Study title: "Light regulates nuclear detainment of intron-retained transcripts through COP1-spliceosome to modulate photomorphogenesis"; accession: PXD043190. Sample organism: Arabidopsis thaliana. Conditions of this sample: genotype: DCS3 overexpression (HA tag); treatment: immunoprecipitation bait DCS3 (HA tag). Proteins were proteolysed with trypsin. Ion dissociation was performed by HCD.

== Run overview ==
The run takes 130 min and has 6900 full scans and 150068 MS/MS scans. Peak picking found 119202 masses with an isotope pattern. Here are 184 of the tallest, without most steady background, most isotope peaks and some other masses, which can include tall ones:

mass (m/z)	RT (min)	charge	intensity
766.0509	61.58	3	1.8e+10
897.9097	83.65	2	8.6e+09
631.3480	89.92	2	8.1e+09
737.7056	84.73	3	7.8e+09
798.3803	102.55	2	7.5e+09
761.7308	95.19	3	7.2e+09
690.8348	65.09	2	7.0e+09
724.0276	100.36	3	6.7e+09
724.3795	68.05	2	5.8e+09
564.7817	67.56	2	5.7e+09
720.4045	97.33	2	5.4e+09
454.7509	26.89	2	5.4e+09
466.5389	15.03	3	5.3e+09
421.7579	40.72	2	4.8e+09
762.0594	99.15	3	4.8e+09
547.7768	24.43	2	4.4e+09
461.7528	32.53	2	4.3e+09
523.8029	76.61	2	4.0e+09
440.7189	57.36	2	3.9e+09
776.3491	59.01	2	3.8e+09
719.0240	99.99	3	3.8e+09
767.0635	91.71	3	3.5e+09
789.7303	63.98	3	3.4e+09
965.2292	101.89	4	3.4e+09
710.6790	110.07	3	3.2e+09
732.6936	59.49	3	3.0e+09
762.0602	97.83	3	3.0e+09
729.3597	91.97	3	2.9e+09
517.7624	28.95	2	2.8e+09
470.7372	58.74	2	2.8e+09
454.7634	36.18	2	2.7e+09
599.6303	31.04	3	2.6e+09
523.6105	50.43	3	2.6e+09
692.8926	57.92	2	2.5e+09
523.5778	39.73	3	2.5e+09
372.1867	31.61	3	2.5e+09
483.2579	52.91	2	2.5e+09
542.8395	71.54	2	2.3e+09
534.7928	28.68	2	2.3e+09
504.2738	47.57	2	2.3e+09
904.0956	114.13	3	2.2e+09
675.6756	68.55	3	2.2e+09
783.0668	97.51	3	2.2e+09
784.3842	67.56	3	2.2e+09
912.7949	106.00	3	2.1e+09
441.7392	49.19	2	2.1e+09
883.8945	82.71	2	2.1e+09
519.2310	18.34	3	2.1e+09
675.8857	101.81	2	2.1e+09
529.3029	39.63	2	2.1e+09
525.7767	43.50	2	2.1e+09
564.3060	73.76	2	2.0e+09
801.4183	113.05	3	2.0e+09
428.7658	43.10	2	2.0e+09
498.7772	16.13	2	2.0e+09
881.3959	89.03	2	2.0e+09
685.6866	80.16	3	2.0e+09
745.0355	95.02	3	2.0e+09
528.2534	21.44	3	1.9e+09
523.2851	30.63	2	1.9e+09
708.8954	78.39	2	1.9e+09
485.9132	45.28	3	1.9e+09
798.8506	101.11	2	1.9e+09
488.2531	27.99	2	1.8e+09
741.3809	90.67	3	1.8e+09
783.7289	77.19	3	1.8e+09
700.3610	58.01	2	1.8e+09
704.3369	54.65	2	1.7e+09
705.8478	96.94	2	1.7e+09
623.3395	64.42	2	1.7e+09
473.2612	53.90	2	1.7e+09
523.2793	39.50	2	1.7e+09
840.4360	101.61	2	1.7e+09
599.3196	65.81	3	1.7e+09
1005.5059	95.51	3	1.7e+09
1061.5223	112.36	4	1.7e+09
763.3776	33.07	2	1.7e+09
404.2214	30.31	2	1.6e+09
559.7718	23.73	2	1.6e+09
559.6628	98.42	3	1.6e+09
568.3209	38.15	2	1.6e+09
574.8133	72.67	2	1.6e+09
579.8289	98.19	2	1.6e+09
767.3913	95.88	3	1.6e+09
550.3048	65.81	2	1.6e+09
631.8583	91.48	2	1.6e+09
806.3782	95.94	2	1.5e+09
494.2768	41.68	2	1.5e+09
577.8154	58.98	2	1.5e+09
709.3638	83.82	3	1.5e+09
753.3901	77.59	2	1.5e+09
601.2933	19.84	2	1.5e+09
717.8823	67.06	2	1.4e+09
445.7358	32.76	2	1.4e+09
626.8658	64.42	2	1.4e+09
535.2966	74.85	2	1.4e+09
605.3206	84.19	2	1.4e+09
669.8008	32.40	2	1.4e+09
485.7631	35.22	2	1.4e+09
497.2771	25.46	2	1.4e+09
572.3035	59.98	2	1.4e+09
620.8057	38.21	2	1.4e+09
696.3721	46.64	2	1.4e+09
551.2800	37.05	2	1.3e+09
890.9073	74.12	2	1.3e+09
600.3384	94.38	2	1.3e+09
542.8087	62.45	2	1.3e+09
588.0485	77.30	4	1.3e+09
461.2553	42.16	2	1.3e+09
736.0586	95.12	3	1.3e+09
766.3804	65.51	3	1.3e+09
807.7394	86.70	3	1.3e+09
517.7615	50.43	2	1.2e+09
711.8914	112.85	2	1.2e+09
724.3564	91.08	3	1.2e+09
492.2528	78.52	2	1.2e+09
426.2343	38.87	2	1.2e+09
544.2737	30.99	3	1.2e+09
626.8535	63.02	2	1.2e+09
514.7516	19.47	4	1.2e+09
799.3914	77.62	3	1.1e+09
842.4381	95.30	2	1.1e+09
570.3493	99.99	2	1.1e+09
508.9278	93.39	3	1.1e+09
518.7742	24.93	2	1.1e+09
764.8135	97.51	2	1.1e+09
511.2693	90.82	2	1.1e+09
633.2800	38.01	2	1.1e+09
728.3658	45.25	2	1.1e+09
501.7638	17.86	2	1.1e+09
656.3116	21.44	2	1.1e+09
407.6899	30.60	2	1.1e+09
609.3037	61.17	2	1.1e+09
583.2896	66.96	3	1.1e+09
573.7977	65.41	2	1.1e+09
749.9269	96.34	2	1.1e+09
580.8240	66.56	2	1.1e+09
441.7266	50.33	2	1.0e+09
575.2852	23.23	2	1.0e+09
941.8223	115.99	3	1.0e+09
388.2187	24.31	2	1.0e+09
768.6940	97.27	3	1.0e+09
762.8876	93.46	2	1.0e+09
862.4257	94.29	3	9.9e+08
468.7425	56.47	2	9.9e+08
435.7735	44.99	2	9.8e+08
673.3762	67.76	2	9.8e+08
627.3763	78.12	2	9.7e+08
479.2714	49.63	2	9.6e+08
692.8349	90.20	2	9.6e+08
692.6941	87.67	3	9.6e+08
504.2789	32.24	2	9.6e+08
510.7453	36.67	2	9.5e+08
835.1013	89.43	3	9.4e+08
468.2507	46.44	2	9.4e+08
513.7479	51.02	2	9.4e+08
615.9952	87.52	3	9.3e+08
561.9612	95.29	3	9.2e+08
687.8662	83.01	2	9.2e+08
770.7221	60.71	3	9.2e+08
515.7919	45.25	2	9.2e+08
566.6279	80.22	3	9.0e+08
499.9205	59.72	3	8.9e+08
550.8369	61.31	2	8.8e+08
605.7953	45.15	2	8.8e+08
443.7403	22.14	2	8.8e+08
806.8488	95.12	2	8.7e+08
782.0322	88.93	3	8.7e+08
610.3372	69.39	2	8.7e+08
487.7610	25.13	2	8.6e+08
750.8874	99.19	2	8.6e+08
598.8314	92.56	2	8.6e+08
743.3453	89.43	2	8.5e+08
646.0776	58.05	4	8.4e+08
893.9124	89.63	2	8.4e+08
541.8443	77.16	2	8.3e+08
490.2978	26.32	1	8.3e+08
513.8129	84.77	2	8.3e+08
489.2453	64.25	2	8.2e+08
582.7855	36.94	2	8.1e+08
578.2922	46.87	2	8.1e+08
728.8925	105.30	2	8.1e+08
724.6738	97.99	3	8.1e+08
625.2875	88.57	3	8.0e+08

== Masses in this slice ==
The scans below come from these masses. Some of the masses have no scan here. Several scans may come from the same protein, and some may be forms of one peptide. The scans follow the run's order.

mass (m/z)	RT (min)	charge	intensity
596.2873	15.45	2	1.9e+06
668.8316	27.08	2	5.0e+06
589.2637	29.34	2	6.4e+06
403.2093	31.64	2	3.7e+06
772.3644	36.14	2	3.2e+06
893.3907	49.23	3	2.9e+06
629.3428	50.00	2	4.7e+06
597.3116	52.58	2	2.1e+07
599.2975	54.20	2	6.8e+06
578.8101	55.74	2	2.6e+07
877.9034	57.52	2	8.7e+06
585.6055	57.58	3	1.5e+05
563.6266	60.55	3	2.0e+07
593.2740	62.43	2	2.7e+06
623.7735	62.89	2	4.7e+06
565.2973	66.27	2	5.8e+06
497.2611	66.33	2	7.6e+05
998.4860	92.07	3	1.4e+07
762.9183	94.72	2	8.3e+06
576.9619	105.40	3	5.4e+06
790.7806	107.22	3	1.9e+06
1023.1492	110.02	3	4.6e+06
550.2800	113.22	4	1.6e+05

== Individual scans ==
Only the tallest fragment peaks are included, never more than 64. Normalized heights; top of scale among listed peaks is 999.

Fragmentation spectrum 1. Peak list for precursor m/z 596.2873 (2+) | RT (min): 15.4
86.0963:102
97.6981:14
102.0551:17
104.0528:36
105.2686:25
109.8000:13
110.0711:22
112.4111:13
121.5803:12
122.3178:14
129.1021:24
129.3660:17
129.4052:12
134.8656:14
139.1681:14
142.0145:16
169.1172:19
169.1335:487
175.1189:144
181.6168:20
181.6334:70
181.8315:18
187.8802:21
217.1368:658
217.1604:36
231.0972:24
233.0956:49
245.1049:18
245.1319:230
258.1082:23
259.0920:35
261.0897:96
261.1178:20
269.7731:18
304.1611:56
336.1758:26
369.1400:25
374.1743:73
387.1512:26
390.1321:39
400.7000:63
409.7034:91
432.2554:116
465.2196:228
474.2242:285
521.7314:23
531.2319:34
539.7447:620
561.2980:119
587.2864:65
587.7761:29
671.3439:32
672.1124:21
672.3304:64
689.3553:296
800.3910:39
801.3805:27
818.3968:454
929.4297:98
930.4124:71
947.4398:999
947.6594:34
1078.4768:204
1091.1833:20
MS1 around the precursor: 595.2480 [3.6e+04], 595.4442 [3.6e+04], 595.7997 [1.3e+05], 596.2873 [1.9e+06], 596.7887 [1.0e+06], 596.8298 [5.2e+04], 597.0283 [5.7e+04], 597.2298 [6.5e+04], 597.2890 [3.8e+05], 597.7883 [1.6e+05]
What it could be: {"LMEEQEKER": "secure, 99%"}
Protein: Coiled-coil domain-containing protein 12 (At3g05070, A0A384KZN9)
Annotation: {"y1": 175.12, "y2": 304.16, "y3": 432.26, "y4": 561.30, "y5": 689.36, "y6": 818.40, "y6++": 409.70, "y7": 947.44, "y7++": 474.22, "y8": 1078.48, "y8++": 539.74, "b2": 245.13, "b3": 374.17, "y5-H2O": 671.34, "y5-NH3": 672.33, "y5-H2O++": 336.18, "y6-H2O": 800.39, "y6-H2O++": 400.70, "y7-H2O": 929.43, "y7-NH3": 930.41, "y7-H2O++": 465.22, "y8-NH3++": 531.23, "a2": 217.14, "p-H2O++": 587.29, "p-NH3++": 587.78, "int EE-CO": 231.10, "int ME-CO": 233.10, "int EQ": 258.11, "int EE": 259.09, "int ME": 261.09, "int EEQ-H2O": 369.14, "int EEQ": 387.15, "int MEE": 390.13, "imm(L/I)": 86.10, "imm(E)": 102.06, "imm(M)": 104.05}

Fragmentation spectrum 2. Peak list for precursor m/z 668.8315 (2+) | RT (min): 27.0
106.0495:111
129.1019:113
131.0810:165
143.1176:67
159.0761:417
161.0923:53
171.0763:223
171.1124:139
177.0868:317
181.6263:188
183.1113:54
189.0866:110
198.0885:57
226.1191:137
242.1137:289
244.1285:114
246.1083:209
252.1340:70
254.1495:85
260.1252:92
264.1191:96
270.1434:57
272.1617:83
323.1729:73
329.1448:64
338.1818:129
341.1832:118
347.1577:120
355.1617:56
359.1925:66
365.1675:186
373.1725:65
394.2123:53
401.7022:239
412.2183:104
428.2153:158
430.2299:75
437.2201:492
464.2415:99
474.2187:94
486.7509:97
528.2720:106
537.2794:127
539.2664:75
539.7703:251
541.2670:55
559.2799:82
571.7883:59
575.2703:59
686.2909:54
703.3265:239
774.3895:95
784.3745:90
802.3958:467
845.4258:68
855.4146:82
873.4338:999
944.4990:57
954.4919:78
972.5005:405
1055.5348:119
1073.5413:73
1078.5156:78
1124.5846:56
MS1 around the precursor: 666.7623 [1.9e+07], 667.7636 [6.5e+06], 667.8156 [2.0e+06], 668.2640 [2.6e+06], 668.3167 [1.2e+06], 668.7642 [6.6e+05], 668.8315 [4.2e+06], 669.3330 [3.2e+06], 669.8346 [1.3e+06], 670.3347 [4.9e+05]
What it could be: {"DKETTQVAVTSAS": "secure, 99%"}
Protein: Large ribosomal subunit protein uL24c (RPL24, P92959)
Annotation: {"y1": 106.05, "y2": 177.09, "y3": 264.12, "y4": 365.17, "y5": 464.24, "b2": 244.13, "b3": 373.17, "b4": 474.22, "b5": 575.27, "b6": 703.33, "b7": 802.40, "b7++": 401.70, "b8": 873.43, "b8++": 437.22, "b9": 972.50, "b9++": 486.75, "b10": 1073.54, "b10++": 537.28, "y2-H2O": 159.08, "y3-H2O": 246.11, "y4-H2O": 347.16, "y9-H2O": 845.43, "b2-H2O": 226.12, "b3-H2O": 355.16, "b6-NH3": 686.29, "b7-H2O": 784.37, "b8-H2O": 855.41, "b8-H2O++": 428.22, "b9-H2O": 954.49, "b10-H2O": 1055.53, "b10-H2O++": 528.27, "b11-H2O++": 571.79, "int VA-CO": 143.12, "int TS-CO": 161.09, "int TS-H2O": 171.08, "int VA": 171.11, "int TS": 189.09, "int TSA-H2O": 242.11, "int AVT-H2O": 254.15, "int TSA": 260.13, "int AVT": 272.16, "int KET-H2O": 341.18, "int KET": 359.19, "int TTQV": 430.23}

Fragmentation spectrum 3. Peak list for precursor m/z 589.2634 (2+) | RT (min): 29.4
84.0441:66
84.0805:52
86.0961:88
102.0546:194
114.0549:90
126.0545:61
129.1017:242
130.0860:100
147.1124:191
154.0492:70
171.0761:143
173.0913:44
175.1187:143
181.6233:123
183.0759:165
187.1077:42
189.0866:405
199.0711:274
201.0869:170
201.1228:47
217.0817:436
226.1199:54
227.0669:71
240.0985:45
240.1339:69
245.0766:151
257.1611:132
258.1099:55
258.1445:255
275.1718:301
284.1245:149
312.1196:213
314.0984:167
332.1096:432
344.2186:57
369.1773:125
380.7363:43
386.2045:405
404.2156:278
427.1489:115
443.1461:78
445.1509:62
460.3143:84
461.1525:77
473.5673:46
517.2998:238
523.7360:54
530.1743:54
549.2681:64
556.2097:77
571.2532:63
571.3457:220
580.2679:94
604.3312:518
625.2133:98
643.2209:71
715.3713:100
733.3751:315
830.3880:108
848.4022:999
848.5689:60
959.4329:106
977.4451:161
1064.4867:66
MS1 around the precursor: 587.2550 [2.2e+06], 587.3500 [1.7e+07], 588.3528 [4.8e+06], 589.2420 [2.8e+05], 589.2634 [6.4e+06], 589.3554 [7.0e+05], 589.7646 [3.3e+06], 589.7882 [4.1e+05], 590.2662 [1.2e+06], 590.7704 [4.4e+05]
What it could be: {"(ac)-ASEDESIEQK": "secure, 99%"}
Protein: Coiled-coil domain-containing protein 12 (At3g05070, A0A384KZN9)
Annotation: {"y1": 147.11, "y2": 275.17, "y3": 404.22, "y4": 517.30, "y5": 604.33, "y6": 733.38, "y7": 848.40, "y8": 977.45, "y9": 1064.49, "b1": 114.05, "b2": 201.09, "y1-H2O": 129.10, "y1-NH3": 130.09, "y2-H2O": 257.16, "y2-NH3": 258.14, "y3-H2O": 386.20, "y7-H2O": 830.39, "y8-H2O": 959.43, "y9-H2O++": 523.74, "b2-H2O": 183.08, "b3-H2O": 312.12, "b4-H2O": 427.15, "b6-H2O": 643.22, "a2": 173.09, "int SE-CO": 189.09, "int SE-H2O": 199.07, "int SI": 201.12, "int SE": 217.08, "int ED-H2O": 227.07, "int EQ-H2O": 240.10, "int ED": 245.08, "int EQ": 258.11, "int SED-H2O": 314.10, "int SED": 332.11, "int SEDE": 461.15, "imm(E-H2O)": 84.04, "imm(K-NH3)": 84.08, "imm(L/I)": 86.10, "imm(E)": 102.05}

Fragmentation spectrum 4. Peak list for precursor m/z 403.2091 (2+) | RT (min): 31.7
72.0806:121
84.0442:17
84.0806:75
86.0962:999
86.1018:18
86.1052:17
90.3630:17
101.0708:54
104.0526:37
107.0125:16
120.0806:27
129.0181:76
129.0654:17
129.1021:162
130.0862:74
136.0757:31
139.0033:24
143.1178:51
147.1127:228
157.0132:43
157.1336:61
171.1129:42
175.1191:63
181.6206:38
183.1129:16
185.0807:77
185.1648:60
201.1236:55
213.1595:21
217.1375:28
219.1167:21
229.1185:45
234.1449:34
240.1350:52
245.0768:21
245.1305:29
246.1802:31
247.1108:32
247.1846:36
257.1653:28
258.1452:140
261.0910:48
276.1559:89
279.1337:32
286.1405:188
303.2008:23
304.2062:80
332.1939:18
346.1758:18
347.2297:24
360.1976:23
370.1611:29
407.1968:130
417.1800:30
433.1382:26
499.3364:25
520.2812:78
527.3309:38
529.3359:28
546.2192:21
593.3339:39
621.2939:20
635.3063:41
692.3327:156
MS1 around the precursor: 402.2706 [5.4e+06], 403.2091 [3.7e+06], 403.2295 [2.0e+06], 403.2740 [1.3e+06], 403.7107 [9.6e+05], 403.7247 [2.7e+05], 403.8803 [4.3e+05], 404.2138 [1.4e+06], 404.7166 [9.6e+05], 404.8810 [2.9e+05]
What it could be: {"LGDIMEK": "probable, 90%"}
Protein: Guanine nucleotide exchange factor SPIKE 1 (SPK1, Q8SAB7)
Annotation: {"y1": 147.11, "y2": 276.16, "y3": 407.20, "y4": 520.28, "y5": 635.31, "y6": 692.33, "b2": 171.11, "b3": 286.14, "y1-H2O": 129.10, "y1-NH3": 130.09, "a2": 143.12, "a3": 258.15, "int DI-CO": 201.12, "int IM-CO": 217.14, "int DI": 229.12, "int IM": 245.13, "int ME": 261.09, "int GDIM": 417.18, "imm(E-H2O)": 84.04, "imm(K-NH3)": 84.08, "imm(L/I)": 86.10, "imm(M)": 104.05}

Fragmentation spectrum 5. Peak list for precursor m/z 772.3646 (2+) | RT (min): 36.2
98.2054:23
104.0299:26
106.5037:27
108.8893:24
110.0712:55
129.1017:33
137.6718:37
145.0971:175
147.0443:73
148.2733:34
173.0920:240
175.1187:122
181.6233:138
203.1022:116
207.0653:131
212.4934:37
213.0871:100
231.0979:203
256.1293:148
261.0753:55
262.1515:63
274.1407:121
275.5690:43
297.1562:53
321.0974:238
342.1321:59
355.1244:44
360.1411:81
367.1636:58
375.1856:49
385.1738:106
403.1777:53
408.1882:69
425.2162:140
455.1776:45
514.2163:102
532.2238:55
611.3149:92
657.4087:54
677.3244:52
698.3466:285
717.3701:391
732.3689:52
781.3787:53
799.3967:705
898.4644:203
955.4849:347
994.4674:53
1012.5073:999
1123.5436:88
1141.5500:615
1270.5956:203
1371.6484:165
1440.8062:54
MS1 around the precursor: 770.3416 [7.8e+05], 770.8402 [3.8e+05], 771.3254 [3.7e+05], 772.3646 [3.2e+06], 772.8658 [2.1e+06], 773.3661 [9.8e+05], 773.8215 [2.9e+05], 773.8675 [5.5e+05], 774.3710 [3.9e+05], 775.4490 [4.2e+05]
What it could be: {"TATEEGGVTSSVYSR": "secure, 99%"}
Protein: Guanine nucleotide exchange factor SPIKE 1 (SPK1, Q8SAB7)
Annotation: {"y1": 175.12, "y2": 262.15, "y3": 425.22, "y5": 611.31, "y6": 698.35, "y7": 799.40, "y8": 898.46, "y9": 955.48, "y10": 1012.51, "y11": 1141.55, "y12": 1270.60, "y13": 1371.65, "b2": 173.09, "b3": 274.14, "b4": 403.18, "b5": 532.22, "y3-NH3": 408.19, "y7-H2O": 781.38, "y11-H2O": 1123.54, "y13-H2O++": 677.32, "b3-H2O": 256.13, "b4-H2O": 385.17, "b5-H2O": 514.22, "a2": 145.10, "a4": 375.19, "int TE-CO": 203.10, "int TE-H2O": 213.09, "int TE": 231.10, "int TEE-H2O": 342.13, "int TEE": 360.14}

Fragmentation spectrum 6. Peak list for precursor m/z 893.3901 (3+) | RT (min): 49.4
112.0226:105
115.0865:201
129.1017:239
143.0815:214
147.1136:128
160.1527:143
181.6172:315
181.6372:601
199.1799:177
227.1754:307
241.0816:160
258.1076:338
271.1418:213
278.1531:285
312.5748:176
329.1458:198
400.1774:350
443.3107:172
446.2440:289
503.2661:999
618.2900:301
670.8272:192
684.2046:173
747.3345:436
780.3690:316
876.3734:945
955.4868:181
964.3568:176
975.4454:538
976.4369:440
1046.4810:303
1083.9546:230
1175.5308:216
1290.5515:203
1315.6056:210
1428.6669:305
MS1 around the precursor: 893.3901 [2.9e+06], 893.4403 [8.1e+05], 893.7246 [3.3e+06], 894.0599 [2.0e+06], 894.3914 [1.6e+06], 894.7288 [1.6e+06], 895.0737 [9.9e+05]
What it could be: {"AAQELSETKEDGEDEAVEEDGPAMK": "secure, 99%"}
Protein: Coiled-coil domain-containing protein 12 (At3g05070, A0A384KZN9)
Annotation: {"y1": 147.11, "y2": 278.15, "y4": 446.24, "y5": 503.27, "y6": 618.29, "y7": 747.33, "y8": 876.37, "y9": 975.45, "y10": 1046.48, "y11": 1175.53, "y12": 1290.55, "b2": 143.08, "b3": 271.14, "b4": 400.18, "y1-H2O": 129.10, "a2": 115.09, "int QE": 258.11, "int AQE": 329.15}

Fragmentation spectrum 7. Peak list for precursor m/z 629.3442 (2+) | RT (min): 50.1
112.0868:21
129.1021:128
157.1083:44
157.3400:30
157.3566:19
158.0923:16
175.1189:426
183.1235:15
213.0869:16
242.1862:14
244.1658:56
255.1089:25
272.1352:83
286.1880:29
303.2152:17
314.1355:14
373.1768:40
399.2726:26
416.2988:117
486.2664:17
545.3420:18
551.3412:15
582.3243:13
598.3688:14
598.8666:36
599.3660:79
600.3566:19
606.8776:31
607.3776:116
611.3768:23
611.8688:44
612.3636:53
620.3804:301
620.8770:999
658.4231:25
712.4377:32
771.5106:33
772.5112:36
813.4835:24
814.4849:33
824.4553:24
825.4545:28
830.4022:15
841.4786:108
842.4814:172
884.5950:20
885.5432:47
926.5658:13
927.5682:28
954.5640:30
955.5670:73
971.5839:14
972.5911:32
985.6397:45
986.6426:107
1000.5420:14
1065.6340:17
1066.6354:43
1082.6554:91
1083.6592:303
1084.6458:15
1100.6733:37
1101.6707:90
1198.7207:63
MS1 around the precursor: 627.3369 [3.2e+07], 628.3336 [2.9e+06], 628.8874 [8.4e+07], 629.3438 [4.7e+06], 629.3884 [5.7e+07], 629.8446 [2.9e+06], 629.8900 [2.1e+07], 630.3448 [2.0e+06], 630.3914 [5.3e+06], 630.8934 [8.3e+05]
What it could be: {"KEDPFVNIAPK": "probable, 90%"}
Protein: Coiled-coil domain-containing protein 12 (At3g05070, A0A384KZN9)
Annotation: {"y2": 244.17, "y9": 1000.54, "b3": 373.18, "b7": 830.40, "y1-H2O": 129.10}

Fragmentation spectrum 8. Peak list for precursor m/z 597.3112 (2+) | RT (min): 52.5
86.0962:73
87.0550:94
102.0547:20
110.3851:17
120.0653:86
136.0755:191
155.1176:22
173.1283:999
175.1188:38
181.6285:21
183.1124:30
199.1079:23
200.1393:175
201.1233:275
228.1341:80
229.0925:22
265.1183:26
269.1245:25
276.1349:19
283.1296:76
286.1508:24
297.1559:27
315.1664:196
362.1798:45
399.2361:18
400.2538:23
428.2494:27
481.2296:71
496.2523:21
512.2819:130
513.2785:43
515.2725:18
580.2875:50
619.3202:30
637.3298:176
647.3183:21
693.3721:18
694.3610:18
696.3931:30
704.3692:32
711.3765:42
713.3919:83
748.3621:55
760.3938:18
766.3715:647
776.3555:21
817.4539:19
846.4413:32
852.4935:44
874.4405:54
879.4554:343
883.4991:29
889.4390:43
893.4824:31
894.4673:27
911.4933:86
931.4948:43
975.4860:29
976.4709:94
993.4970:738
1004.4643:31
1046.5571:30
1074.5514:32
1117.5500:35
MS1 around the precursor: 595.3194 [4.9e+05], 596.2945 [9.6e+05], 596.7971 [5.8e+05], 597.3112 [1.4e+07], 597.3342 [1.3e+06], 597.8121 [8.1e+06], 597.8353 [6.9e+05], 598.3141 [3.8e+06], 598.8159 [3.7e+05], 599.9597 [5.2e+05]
What it could be: {"SLNIERPTYT": "secure, 99%"}
Protein: Tubulin alpha-6 chain (TUBA6, P29511)
Annotation: {"y1": 120.07, "y2": 283.13, "y4": 481.23, "y5": 637.33, "y6": 766.37, "y7": 879.46, "y8": 993.50, "b2": 201.12, "b3": 315.17, "b4": 428.25, "b6": 713.39, "b8": 911.49, "b9": 1074.55, "y1-H2O": 102.05, "y2-H2O": 265.12, "y5-H2O": 619.32, "y6-H2O": 748.36, "y8-H2O": 975.49, "y8-NH3": 976.47, "b2-H2O": 183.11, "b3-H2O": 297.16, "b8-H2O": 893.48, "b8-NH3": 894.47, "a2": 173.13, "a4": 400.25, "a8": 883.50, "a9": 1046.56, "int PT": 199.11, "int LN-CO": 200.14, "int LN": 228.13, "int ER": 286.15, "int IER": 399.24, "int NIER": 513.28, "imm(L/I)": 86.10, "imm(N)": 87.06, "imm(Y)": 136.08}

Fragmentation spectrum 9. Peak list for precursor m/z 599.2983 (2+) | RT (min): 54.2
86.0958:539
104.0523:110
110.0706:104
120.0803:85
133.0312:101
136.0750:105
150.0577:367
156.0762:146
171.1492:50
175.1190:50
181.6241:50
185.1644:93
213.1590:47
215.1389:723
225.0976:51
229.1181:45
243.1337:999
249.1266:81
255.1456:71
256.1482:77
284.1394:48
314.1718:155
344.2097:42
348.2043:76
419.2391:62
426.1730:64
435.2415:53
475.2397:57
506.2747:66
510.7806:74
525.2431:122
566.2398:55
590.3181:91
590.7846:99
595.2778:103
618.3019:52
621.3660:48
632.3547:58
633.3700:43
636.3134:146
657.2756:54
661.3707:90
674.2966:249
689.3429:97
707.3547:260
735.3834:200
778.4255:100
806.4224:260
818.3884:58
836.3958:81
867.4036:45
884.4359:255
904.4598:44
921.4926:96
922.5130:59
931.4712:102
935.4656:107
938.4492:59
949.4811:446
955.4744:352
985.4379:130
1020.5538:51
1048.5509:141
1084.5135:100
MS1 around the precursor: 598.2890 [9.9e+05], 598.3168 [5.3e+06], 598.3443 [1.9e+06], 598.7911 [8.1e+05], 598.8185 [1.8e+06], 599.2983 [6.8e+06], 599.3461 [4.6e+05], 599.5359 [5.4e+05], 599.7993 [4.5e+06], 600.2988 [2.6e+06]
What it could be: {"IEAPIHSSNVM": "secure, 99%"}
Protein: Large ribosomal subunit protein uL24c (RPL24, P92959)
Annotation: {"y1": 150.06, "y2": 249.13, "y6": 674.30, "y8": 884.44, "y9": 955.47, "y10": 1084.51, "b2": 243.13, "b3": 314.17, "b6": 661.37, "b9": 949.48, "b9++": 475.24, "b10": 1048.55, "y6-NH3": 657.28, "y8-NH3": 867.40, "y9-NH3": 938.45, "b9-H2O": 931.47, "a2": 215.14, "a10": 1020.55, "p-NH3++": 590.78, "int HS": 225.10, "int PIH": 348.20, "int APIH": 419.24, "int HSSN": 426.17, "int PIHSSN": 636.31, "imm(L/I)": 86.10, "imm(M)": 104.05, "imm(H)": 110.07}

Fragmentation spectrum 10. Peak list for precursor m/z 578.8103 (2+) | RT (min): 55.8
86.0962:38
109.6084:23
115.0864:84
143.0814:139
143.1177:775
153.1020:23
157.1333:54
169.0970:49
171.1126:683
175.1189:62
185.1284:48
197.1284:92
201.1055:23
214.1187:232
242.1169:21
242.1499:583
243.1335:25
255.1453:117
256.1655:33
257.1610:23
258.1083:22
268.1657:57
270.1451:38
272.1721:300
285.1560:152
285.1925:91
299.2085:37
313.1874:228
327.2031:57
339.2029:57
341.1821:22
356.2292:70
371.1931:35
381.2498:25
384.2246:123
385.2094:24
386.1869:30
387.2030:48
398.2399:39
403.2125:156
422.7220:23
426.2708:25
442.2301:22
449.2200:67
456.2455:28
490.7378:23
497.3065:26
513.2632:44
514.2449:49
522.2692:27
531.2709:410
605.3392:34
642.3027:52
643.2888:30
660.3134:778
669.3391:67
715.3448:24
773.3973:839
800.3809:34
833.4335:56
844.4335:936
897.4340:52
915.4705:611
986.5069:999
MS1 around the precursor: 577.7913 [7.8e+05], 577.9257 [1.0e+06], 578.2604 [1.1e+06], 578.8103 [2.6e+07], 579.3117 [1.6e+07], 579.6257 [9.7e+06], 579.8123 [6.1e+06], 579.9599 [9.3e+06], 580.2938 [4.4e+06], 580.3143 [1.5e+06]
What it could be: no reliable match

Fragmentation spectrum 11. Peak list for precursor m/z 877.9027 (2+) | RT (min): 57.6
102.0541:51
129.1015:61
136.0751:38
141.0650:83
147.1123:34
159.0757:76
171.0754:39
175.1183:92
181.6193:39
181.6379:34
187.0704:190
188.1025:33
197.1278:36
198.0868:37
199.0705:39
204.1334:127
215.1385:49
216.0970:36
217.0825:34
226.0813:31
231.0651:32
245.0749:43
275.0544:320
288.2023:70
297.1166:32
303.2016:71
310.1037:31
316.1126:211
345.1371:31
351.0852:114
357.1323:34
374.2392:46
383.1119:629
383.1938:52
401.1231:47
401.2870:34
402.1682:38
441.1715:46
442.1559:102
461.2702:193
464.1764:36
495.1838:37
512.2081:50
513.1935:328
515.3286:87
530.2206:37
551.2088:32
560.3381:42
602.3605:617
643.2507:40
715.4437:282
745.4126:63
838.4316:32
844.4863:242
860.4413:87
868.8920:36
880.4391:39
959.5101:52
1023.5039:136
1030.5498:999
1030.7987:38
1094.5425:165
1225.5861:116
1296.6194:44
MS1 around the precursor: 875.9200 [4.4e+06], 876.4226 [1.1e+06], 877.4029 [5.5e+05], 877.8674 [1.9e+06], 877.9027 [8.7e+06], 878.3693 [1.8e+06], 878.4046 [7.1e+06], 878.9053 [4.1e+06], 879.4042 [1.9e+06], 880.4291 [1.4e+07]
What it could be: {"QSENAMAYDNAVSAVGK": "secure, 99%"}
Protein: TOG domain-containing protein (AN1_LOCUS22780, A0A654G2K9)
Annotation: {"y1": 147.11, "y2": 204.13, "y3": 303.20, "y4": 374.24, "y5": 461.27, "y6": 560.34, "y8": 745.41, "y9": 860.44, "y10": 1023.50, "y11": 1094.54, "y12": 1225.59, "y13": 1296.62, "b2": 216.10, "b3": 345.14, "b5": 530.22, "y1-H2O": 129.10, "b2-H2O": 198.09, "b2-NH3": 199.07, "b4-H2O": 441.17, "b4-NH3": 442.16, "b5-H2O": 512.21, "b5-NH3": 513.19, "b6-H2O": 643.25, "a2": 188.10, "p-H2O++": 868.89, "int AYDN": 464.18, "imm(E)": 102.05, "imm(Y)": 136.08}

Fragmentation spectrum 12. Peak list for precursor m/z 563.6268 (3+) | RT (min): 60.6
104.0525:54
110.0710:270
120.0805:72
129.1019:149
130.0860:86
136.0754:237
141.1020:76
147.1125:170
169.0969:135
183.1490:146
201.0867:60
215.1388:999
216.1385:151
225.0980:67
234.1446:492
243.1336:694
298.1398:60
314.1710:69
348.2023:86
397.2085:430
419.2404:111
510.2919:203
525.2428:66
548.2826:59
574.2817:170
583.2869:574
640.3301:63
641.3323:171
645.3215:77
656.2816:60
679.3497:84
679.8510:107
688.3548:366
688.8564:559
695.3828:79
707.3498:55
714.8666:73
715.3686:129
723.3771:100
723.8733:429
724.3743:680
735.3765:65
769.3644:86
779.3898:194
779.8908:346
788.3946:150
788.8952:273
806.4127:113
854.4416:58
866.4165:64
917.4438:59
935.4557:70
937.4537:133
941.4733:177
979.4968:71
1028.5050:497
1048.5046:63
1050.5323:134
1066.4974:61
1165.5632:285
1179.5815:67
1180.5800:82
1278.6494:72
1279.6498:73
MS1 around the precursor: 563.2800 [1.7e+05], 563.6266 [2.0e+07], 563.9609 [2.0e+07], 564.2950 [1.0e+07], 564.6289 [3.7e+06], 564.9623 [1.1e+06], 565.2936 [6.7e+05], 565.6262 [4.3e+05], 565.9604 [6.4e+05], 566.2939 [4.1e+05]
Against scan 9, this peptide measures about 491.28 Da heavier. Shared peaks include that scan's b2 and b3. Moved by the same mass: that scan's y1 to 641.33 (y5 here), y6 to 1165.56 (y10 here).
What it could be: {"IEAPIHSSNVMLYSK": "secure, 99%"}
Protein: Large ribosomal subunit protein uL24c (RPL24, P92959)
Annotation: {"y1": 147.11, "y2": 234.14, "y3": 397.21, "y4": 510.29, "y5": 641.33, "y7": 854.44, "y8": 941.47, "y9": 1028.51, "y10": 1165.56, "y10++": 583.29, "y11": 1278.65, "y12++": 688.35, "y13++": 723.87, "y14++": 788.39, "b2": 243.13, "b3": 314.17, "b11": 1179.58, "y1-H2O": 129.10, "y1-NH3": 130.09, "y6-NH3": 723.38, "y10-H2O++": 574.28, "y12-H2O++": 679.35, "y13-H2O++": 714.87, "y14-H2O++": 779.39, "a2": 215.14, "int AP-CO": 141.10, "int AP": 169.10, "int EA": 201.09, "int HS": 225.10, "int EAP": 298.14, "int PIH": 348.20, "int APIH": 419.24, "imm(M)": 104.05, "imm(H)": 110.07, "imm(Y)": 136.08, "y12-H2O++ 13C": 679.85, "y12++ 13C": 688.86, "y13++ 13C": 724.37, "y14-H2O++ 13C": 779.89, "y14++ 13C": 788.90, "b11 13C": 1180.58, "y11 13C": 1279.65}

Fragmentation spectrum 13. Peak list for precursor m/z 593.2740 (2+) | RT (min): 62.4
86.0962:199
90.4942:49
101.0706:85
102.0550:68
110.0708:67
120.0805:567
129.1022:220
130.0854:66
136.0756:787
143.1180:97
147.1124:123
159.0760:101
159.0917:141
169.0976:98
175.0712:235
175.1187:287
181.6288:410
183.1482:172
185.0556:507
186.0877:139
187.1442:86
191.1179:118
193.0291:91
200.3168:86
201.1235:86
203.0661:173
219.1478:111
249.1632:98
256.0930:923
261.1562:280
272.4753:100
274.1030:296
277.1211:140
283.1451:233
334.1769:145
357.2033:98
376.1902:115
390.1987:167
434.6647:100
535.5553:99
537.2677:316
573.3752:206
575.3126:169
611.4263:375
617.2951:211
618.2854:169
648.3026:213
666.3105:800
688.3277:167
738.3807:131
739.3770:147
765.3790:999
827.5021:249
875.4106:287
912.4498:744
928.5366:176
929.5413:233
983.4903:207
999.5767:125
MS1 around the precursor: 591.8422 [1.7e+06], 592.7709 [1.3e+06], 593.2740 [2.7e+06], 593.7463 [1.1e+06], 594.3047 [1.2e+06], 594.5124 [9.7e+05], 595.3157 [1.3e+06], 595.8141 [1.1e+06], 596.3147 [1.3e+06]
What it could be: {"DSAFVEFEGGK": "secure, 99%"}
Protein: Elongator complex protein 1 (ELP1, Q9FNA4)
Annotation: {"y1": 147.11, "y3": 261.16, "y4": 390.20, "y5": 537.27, "y6": 666.31, "y7": 765.38, "y8": 912.45, "y9": 983.49, "b2": 203.07, "b3": 274.10, "y1-H2O": 129.10, "y1-NH3": 130.09, "y6-H2O": 648.30, "b2-H2O": 185.06, "b3-H2O": 256.09, "a2": 175.07, "int SA": 159.08, "int EF": 277.12, "int FVE": 376.19, "imm(E)": 102.06, "imm(F)": 120.08}

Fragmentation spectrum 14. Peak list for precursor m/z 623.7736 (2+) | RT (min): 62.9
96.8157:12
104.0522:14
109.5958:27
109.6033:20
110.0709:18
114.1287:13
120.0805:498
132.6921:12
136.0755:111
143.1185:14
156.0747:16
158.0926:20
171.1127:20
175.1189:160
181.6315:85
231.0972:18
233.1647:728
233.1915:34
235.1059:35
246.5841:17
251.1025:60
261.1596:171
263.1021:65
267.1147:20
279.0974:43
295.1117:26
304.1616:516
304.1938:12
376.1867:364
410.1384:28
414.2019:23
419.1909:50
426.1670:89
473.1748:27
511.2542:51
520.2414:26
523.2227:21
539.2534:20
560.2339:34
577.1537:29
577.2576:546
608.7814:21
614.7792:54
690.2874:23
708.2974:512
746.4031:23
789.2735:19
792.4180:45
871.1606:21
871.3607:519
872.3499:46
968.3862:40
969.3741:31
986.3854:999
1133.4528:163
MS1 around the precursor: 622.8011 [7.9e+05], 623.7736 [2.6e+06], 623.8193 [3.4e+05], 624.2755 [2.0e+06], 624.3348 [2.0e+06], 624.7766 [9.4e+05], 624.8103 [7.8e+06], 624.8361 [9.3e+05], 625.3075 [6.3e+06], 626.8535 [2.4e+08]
What it could be: {"LFDYMGTDER": "secure, 99%"}
Protein: Indole glucosinolate O-methyltransferase 4 (IGMT4, Q9LPU8) (or a close relative)
Annotation: {"y1": 175.12, "y2": 304.16, "y3": 419.19, "y4": 520.24, "y5": 577.26, "y6": 708.30, "y7": 871.36, "y8": 986.39, "y9": 1133.45, "b2": 261.16, "b3": 376.19, "b4": 539.25, "y1-NH3": 158.09, "y5-NH3": 560.23, "y6-H2O": 690.29, "y8-H2O": 968.39, "a2": 233.16, "a4": 511.25, "int FD-CO": 235.11, "int DY-CO": 251.10, "int FD": 263.10, "int YM-CO": 267.11, "int DY": 279.10, "int YM": 295.11, "int DYM": 410.14, "int FDY": 426.17, "imm(M)": 104.05, "imm(F)": 120.08, "imm(Y)": 136.08}

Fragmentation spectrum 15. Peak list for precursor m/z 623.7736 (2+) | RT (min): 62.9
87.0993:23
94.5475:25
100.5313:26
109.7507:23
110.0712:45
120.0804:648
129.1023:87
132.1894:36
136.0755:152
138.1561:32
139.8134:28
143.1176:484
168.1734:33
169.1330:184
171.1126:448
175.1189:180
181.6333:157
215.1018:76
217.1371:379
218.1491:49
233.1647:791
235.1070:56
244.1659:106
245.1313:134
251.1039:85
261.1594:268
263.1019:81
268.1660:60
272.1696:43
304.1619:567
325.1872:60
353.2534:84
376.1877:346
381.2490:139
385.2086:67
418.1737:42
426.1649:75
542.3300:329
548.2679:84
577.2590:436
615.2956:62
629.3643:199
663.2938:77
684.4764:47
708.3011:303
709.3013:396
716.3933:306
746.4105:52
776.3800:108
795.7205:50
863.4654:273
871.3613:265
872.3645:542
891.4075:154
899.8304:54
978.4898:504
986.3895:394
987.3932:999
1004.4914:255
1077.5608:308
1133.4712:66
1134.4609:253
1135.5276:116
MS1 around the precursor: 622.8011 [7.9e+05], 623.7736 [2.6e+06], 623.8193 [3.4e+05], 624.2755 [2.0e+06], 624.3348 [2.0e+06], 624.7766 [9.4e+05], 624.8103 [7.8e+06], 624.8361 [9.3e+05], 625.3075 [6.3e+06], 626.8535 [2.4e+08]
The same precursor as scan 14 and at about the same time. The peaks in common include that scan's b2, b3, y1, y2, y5, y6, y7 and y8.
What it could be: {"LFDYMGTDER": "secure, 99%"}
Protein: Indole glucosinolate O-methyltransferase 4 (IGMT4, Q9LPU8) (or a close relative)
Annotation: {"y1": 175.12, "y2": 304.16, "y5": 577.26, "y6": 708.30, "y7": 871.36, "y8": 986.39, "b2": 261.16, "b3": 376.19, "b6-H2O": 709.30, "a2": 233.16, "int FDY": 426.16, "imm(F)": 120.08, "imm(Y)": 136.08}
Further peaks fit a co-eluting peptide: AVVDFSSPNIAK [z=2] - b2 171.11, y2 218.15, b4 385.21, y5 542.33, y6 629.36, y7 716.39, y8 863.47, y9 978.49, y10 1077.56

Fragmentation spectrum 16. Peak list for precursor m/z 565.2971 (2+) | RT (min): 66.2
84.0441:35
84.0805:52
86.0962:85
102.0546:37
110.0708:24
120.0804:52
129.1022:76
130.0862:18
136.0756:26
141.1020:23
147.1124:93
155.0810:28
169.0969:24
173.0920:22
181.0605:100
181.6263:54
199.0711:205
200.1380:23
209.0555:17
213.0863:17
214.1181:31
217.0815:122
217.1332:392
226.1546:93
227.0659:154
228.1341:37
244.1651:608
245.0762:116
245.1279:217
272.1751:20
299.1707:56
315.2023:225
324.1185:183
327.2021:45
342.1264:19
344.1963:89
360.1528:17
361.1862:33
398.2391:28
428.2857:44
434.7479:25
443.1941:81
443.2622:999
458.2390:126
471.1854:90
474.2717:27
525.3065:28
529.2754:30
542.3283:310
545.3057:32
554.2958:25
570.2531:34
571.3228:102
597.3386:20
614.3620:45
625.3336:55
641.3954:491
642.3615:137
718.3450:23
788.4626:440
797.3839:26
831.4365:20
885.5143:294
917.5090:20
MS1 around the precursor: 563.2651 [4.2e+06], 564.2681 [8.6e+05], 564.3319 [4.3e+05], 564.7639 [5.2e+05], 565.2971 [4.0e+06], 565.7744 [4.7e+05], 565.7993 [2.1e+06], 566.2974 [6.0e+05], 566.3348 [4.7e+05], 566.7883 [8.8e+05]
What it could be: {"EDPFVNIAPK": "secure, 99%"}
Protein: Coiled-coil domain-containing protein 12 (At3g05070, A0A384KZN9)
Annotation: {"y1": 147.11, "y2": 244.17, "y3": 315.20, "y4": 428.29, "y5": 542.33, "y6": 641.40, "y7": 788.46, "y8": 885.51, "y8++": 443.26, "b2": 245.08, "b3": 342.13, "y1-H2O": 129.10, "y1-NH3": 130.09, "y2-H2O": 226.15, "y5-NH3": 525.31, "y8-NH3++": 434.75, "b2-H2O": 227.07, "b3-H2O": 324.12, "b4-H2O": 471.19, "b5-H2O": 570.25, "b7-H2O": 797.38, "a1": 102.05, "a2": 217.08, "int AP-CO": 141.10, "int AP": 169.10, "int NI-CO": 200.14, "int DP": 213.09, "int VN": 214.12, "int PF-CO": 217.13, "int NI": 228.13, "int PF": 245.13, "int NIA": 299.17, "int VNI": 327.20, "int PFV": 344.20, "int DPF": 360.15, "int FVN": 361.19, "int VNIA": 398.24, "int PFVN": 458.24, "int FVNI": 474.27, "int PFVNI": 571.32, "int PFVNIA": 642.36, "imm(E-H2O)": 84.04, "imm(K-NH3)": 84.08, "imm(L/I)": 86.10, "imm(F)": 120.08}

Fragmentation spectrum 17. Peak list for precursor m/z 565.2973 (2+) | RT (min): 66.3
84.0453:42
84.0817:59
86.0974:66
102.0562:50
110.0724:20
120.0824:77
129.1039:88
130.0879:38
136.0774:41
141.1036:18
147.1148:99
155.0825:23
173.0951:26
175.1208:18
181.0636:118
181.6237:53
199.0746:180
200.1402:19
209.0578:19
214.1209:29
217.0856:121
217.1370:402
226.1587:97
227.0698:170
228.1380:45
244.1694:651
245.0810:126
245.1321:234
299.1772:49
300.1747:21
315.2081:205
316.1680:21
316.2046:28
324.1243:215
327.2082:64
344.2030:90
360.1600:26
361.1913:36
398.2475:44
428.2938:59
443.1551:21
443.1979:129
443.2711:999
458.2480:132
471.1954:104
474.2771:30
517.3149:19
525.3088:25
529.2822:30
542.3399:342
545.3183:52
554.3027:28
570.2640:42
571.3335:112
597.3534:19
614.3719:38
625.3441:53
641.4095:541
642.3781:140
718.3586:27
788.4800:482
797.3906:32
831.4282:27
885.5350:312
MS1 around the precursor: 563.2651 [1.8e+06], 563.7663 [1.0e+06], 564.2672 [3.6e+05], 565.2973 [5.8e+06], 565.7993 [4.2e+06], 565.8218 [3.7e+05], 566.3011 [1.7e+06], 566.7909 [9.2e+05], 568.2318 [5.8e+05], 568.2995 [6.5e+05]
The same precursor as scan 16 and at about the same time. The peaks in common include scan 16's y2, y3, y4, y5, y6, y7, y8 and y8++.
What it could be: {"EDPFVNIAPK": "secure, 99%"}
Protein: Coiled-coil domain-containing protein 12 (At3g05070, A0A384KZN9)
Annotation: {"y1": 147.11, "y2": 244.17, "y3": 315.21, "y4": 428.29, "y5": 542.34, "y6": 641.41, "y7": 788.48, "y8": 885.54, "y8++": 443.27, "b2": 245.08, "y1-H2O": 129.10, "y1-NH3": 130.09, "y2-H2O": 226.16, "y5-NH3": 525.31, "b2-H2O": 227.07, "b3-H2O": 324.12, "b4-H2O": 471.20, "b5-H2O": 570.26, "b7-H2O": 797.39, "a1": 102.06, "a2": 217.09, "int VN": 214.12, "int PF-CO": 217.14, "int NI": 228.14, "int PF": 245.13, "int NIA": 299.18, "int VNI": 327.21, "int PFV": 344.20, "int DPF": 360.16, "int FVN": 361.19, "int VNIA": 398.25, "int PFVN": 458.25, "int FVNI": 474.28, "int PFVNI": 571.33, "imm(E-H2O)": 84.05, "imm(K-NH3)": 84.08, "imm(L/I)": 86.10, "imm(F)": 120.08}

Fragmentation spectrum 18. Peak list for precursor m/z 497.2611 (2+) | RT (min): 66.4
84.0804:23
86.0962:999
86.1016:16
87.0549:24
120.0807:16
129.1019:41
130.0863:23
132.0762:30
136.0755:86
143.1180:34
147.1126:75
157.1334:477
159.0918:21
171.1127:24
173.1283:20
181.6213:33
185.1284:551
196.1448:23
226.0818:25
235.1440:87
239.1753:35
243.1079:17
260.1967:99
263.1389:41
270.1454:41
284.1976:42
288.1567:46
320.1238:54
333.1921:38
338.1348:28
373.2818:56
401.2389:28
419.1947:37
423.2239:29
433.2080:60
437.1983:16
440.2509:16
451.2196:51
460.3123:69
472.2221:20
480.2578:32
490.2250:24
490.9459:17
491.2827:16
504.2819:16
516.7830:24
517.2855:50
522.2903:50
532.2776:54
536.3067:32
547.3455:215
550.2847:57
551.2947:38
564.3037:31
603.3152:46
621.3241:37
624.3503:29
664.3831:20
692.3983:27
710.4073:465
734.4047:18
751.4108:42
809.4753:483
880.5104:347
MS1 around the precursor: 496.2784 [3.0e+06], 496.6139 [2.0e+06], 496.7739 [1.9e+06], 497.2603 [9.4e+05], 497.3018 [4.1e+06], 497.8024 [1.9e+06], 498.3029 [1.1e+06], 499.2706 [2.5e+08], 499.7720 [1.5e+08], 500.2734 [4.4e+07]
What it could be: {"NQSLAFWK": "secure, 99%"}
Protein: Guanine nucleotide exchange factor SPIKE 1 (SPK1, Q8SAB7)
Annotation: {"y1": 147.11, "y2": 333.19, "y3": 480.26, "y4": 551.29, "y5": 664.38, "y6": 751.41, "b2": 243.11, "y1-H2O": 129.10, "y1-NH3": 130.09, "b2-NH3": 226.08, "a1": 87.05, "imm(K-NH3)": 84.08, "imm(L/I)": 86.10, "imm(F)": 120.08, "imm(W)": 159.09}

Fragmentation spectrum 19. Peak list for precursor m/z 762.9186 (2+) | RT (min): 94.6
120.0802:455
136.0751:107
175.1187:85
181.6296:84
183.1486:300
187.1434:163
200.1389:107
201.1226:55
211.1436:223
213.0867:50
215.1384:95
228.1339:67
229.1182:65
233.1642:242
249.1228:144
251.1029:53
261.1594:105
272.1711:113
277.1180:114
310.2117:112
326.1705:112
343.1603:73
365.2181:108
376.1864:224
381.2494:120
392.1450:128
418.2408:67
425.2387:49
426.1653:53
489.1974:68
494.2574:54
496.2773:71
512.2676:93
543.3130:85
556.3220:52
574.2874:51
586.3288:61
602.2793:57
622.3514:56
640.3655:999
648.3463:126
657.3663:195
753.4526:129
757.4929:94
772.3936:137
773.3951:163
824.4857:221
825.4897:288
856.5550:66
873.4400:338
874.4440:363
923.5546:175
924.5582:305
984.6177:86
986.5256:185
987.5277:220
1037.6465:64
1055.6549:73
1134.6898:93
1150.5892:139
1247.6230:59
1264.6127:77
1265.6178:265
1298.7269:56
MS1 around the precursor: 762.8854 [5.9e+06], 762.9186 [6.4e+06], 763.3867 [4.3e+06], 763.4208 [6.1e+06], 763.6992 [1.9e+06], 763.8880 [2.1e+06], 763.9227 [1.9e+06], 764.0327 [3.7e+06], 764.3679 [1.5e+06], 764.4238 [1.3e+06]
What it could be: {"FEDPIVALPPAVEK": "secure, 99%"}
Protein: Coiled-coil domain-containing protein 12 (At3g05070, A0A384KZN9)
Annotation: {"y5": 543.31, "y6": 640.37, "y7": 753.45, "y8": 824.49, "y9": 923.55, "b2": 277.12, "b3": 392.15, "b4": 489.20, "b5": 602.28, "b7": 772.39, "y6-H2O": 622.35, "a2": 249.12, "a5": 574.29, "int PIV": 310.21, "int DPI": 326.17, "int PPAV": 365.22, "int PIVA": 381.25, "int DPIV": 425.24, "int PPAVE": 494.26, "imm(F)": 120.08}

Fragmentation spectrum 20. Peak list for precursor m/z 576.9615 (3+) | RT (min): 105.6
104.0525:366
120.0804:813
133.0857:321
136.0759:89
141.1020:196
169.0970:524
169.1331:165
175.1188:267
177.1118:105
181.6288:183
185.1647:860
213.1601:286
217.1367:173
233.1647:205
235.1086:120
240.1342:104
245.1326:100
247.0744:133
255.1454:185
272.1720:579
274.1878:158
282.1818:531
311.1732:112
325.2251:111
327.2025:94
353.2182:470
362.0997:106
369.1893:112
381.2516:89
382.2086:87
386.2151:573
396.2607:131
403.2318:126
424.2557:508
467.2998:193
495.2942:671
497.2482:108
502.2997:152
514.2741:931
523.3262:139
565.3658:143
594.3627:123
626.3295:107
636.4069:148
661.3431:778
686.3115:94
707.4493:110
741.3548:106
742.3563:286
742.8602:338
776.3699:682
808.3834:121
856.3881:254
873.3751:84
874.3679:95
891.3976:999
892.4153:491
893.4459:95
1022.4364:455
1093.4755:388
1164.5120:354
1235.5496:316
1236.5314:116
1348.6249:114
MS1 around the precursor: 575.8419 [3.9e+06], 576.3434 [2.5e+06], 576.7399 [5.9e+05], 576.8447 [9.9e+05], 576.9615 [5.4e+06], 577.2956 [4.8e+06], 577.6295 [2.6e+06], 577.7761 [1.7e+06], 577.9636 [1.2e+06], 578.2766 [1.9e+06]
What it could be: {"VLPALAAAMDDFQNPR": "secure, 99%"}
Protein: TOG domain-containing protein (AN1_LOCUS22780, A0A654G2K9)
Annotation: {"y1": 175.12, "y2": 272.17, "y3": 386.22, "y4": 514.27, "y5": 661.34, "y6": 776.37, "y7": 891.40, "y8": 1022.44, "y9": 1093.48, "y10": 1164.51, "y11": 1235.55, "y12": 1348.62, "b2": 213.16, "b4": 381.25, "b6": 565.37, "b7": 636.41, "b8": 707.45, "y2-NH3": 255.15, "y3-NH3": 369.19, "y4-NH3": 497.25, "y7-NH3": 874.37, "a2": 185.16, "int PA-CO": 141.10, "int PA": 169.10, "int MD": 247.07, "int LPA": 282.18, "int ALAA": 327.20, "int PALA": 353.22, "int MDD": 362.10, "int PALAA": 424.26, "int PALAAA": 495.29, "imm(M)": 104.05, "imm(F)": 120.08}

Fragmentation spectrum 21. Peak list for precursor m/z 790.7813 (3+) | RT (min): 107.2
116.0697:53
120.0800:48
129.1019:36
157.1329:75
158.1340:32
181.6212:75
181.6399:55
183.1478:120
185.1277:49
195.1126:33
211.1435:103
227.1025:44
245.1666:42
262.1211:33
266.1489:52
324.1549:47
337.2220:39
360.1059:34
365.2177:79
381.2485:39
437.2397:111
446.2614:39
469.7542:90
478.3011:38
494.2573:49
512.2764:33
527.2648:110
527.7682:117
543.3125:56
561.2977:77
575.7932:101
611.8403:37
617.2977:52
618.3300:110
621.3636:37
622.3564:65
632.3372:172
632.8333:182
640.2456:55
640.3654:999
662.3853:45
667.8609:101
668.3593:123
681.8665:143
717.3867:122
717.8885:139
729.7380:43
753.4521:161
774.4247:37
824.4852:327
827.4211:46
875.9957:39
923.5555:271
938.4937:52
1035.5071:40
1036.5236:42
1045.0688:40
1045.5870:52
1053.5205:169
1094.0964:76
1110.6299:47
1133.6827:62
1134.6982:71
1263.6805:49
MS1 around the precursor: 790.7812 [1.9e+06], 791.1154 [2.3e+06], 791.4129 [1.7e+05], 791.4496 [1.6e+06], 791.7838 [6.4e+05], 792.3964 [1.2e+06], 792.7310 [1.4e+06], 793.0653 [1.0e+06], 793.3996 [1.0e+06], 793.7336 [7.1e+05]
Compared with scan 19, this peptide measures about 845.50 Da heavier. The peaks in common include scan 19's y5, y6, y7, y8 and y9.
What it could be: {"LAPPELPKFEDPIVALPPAVEK": "secure, 99%"}
Protein: Coiled-coil domain-containing protein 12 (At3g05070, A0A384KZN9)
Annotation: {"y4": 446.26, "y5": 543.31, "y6": 640.37, "y7": 753.45, "y8": 824.49, "y9": 923.56, "y11": 1133.68, "y19++": 1045.07, "b2": 185.13, "b6": 621.36, "b12++": 667.86, "y1-H2O": 129.10, "y6-H2O": 622.36, "a2": 157.13, "int APP": 266.15, "int PPE": 324.15, "int PPAV": 365.22, "int PIVA": 381.25, "int PPEL": 437.24, "int PPAVE": 494.26, "int PPELPK": 662.39, "imm(F)": 120.08, "b12++ 13C": 668.36}

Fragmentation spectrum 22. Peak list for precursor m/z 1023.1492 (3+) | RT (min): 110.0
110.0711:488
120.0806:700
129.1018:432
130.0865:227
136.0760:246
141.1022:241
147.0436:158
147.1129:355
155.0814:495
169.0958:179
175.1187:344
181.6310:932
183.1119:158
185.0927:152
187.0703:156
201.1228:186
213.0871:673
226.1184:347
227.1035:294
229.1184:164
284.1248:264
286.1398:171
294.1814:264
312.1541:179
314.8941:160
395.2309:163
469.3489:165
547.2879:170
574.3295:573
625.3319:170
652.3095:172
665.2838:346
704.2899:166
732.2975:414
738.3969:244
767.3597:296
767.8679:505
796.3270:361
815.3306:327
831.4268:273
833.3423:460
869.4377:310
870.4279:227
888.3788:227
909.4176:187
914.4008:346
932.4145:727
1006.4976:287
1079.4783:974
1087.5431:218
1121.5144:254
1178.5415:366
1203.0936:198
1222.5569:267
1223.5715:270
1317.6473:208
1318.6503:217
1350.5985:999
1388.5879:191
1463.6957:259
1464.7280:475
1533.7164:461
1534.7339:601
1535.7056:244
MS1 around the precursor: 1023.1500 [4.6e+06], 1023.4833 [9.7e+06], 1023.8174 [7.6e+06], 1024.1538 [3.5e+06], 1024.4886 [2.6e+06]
What it could be: {"(pyro)-QAEGPEHTVFVGDLAPDVTDHMLTETFK": "secure, 99%"}
Protein: Polyadenylate-binding protein RBP45C (RBP45C, Q93W34)
Annotation: {"y1": 147.11, "y2": 294.18, "y3": 395.23, "y6": 738.40, "y7": 869.44, "y8": 1006.50, "y9": 1121.51, "y10": 1222.56, "y13": 1533.72, "y13++": 767.36, "b7": 732.30, "b8": 833.34, "b9": 932.41, "b10": 1079.48, "b11": 1178.54, "b13": 1350.60, "b14": 1463.70, "b15": 1534.73, "b15++": 767.87, "y1-H2O": 129.10, "y1-NH3": 130.09, "y11-H2O++": 652.31, "b8-H2O": 815.33, "b9-H2O": 914.40, "a2": 155.08, "a3": 284.12, "int AP-CO": 141.10, "int AP": 169.10, "int TV-H2O": 183.11, "int PD-CO": 185.09, "int EG": 187.07, "int TV": 201.12, "int PD": 213.09, "int PE": 227.10, "int DL": 229.12, "int GDL": 286.14, "int PDV": 312.15, "imm(H)": 110.07, "imm(F)": 120.08}

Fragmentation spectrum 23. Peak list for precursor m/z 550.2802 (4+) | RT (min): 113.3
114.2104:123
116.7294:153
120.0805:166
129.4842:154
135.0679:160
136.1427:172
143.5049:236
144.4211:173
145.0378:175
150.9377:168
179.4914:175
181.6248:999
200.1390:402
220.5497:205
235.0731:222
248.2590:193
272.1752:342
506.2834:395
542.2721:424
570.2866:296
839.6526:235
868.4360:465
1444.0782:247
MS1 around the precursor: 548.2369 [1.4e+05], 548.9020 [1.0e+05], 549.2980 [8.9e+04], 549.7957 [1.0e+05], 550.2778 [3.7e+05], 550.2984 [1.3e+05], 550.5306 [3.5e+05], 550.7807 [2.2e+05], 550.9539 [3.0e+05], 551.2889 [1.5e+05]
What it could be: {"NLDQVVSM(ox)VLSQFQSPHPR": "probable, 90%"}
Protein: TOG domain-containing protein (AN1_LOCUS22780, A0A654G2K9)
Annotation: {"y2": 272.18, "y4": 506.28, "y7": 868.44, "y9++": 542.27, "b5": 570.29, "a2": 200.14, "imm(F)": 120.08}

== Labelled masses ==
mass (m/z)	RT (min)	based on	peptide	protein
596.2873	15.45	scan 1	LMEEQEKER	Coiled-coil domain-containing protein 12 (A0A384KZN9)
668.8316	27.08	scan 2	DKETTQVAVTSAS	RPL24
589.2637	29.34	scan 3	(ac)-ASEDESIEQK	Coiled-coil domain-containing protein 12 (A0A384KZN9)
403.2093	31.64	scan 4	LGDIMEK	SPK1
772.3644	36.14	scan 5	TATEEGGVTSSVYSR	SPK1
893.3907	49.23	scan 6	AAQELSETKEDGEDEAVEEDGPAMK	Coiled-coil domain-containing protein 12 (A0A384KZN9)
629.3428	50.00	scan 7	KEDPFVNIAPK	Coiled-coil domain-containing protein 12 (A0A384KZN9)
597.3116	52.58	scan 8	SLNIERPTYT	TUBA6
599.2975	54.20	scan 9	IEAPIHSSNVM	RPL24
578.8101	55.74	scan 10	unknown	-
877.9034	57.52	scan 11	QSENAMAYDNAVSAVGK	TOG domain-containing protein (A0A654G2K9)
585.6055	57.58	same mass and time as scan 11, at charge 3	QSENAMAYDNAVSAVGK	TOG domain-containing protein (A0A654G2K9)
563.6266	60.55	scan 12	IEAPIHSSNVMLYSK	RPL24
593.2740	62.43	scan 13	DSAFVEFEGGK	ELP1
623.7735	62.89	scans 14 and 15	LFDYMGTDER	IGMT4 (or a close relative)
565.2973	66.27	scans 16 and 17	EDPFVNIAPK	Coiled-coil domain-containing protein 12 (A0A384KZN9)
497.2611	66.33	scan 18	NQSLAFWK	SPK1
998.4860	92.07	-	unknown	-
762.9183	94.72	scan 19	FEDPIVALPPAVEK	Coiled-coil domain-containing protein 12 (A0A384KZN9)
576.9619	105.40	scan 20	VLPALAAAMDDFQNPR	TOG domain-containing protein (A0A654G2K9)
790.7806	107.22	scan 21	LAPPELPKFEDPIVALPPAVEK	Coiled-coil domain-containing protein 12 (A0A384KZN9)
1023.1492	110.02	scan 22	(pyro)-QAEGPEHTVFVGDLAPDVTDHMLTETFK	RBP45C
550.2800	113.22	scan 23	NLDQVVSM(ox)VLSQFQSPHPR	TOG domain-containing protein (A0A654G2K9)

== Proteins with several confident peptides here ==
- Scans 1, 3, 6, 7, 16, 17, 19 and 21: 7 peptides of Coiled-coil domain-containing protein 12 (At3g05070, A0A384KZN9). These scans cover residues 2-11, 24-48, 64-96 and 124-132 of its 144 residues.
- Scans 2, 9 and 12: 3 peptides of Large ribosomal subunit protein uL24c (RPL24, P92959). These scans cover residues 129-143 and 186-198 of its 198 residues.
- Scans 4, 5 and 18: 3 peptides of Guanine nucleotide exchange factor SPIKE 1 (SPK1, Q8SAB7). These scans cover residues 229-243, 1185-1192 and 1569-1575 of its 1830 residues.
- Scans 11, 20 and 23: 3 peptides of TOG domain-containing protein (AN1_LOCUS22780, A0A654G2K9). These scans cover residues 416-434, 462-477 and 981-997 of its 1116 residues.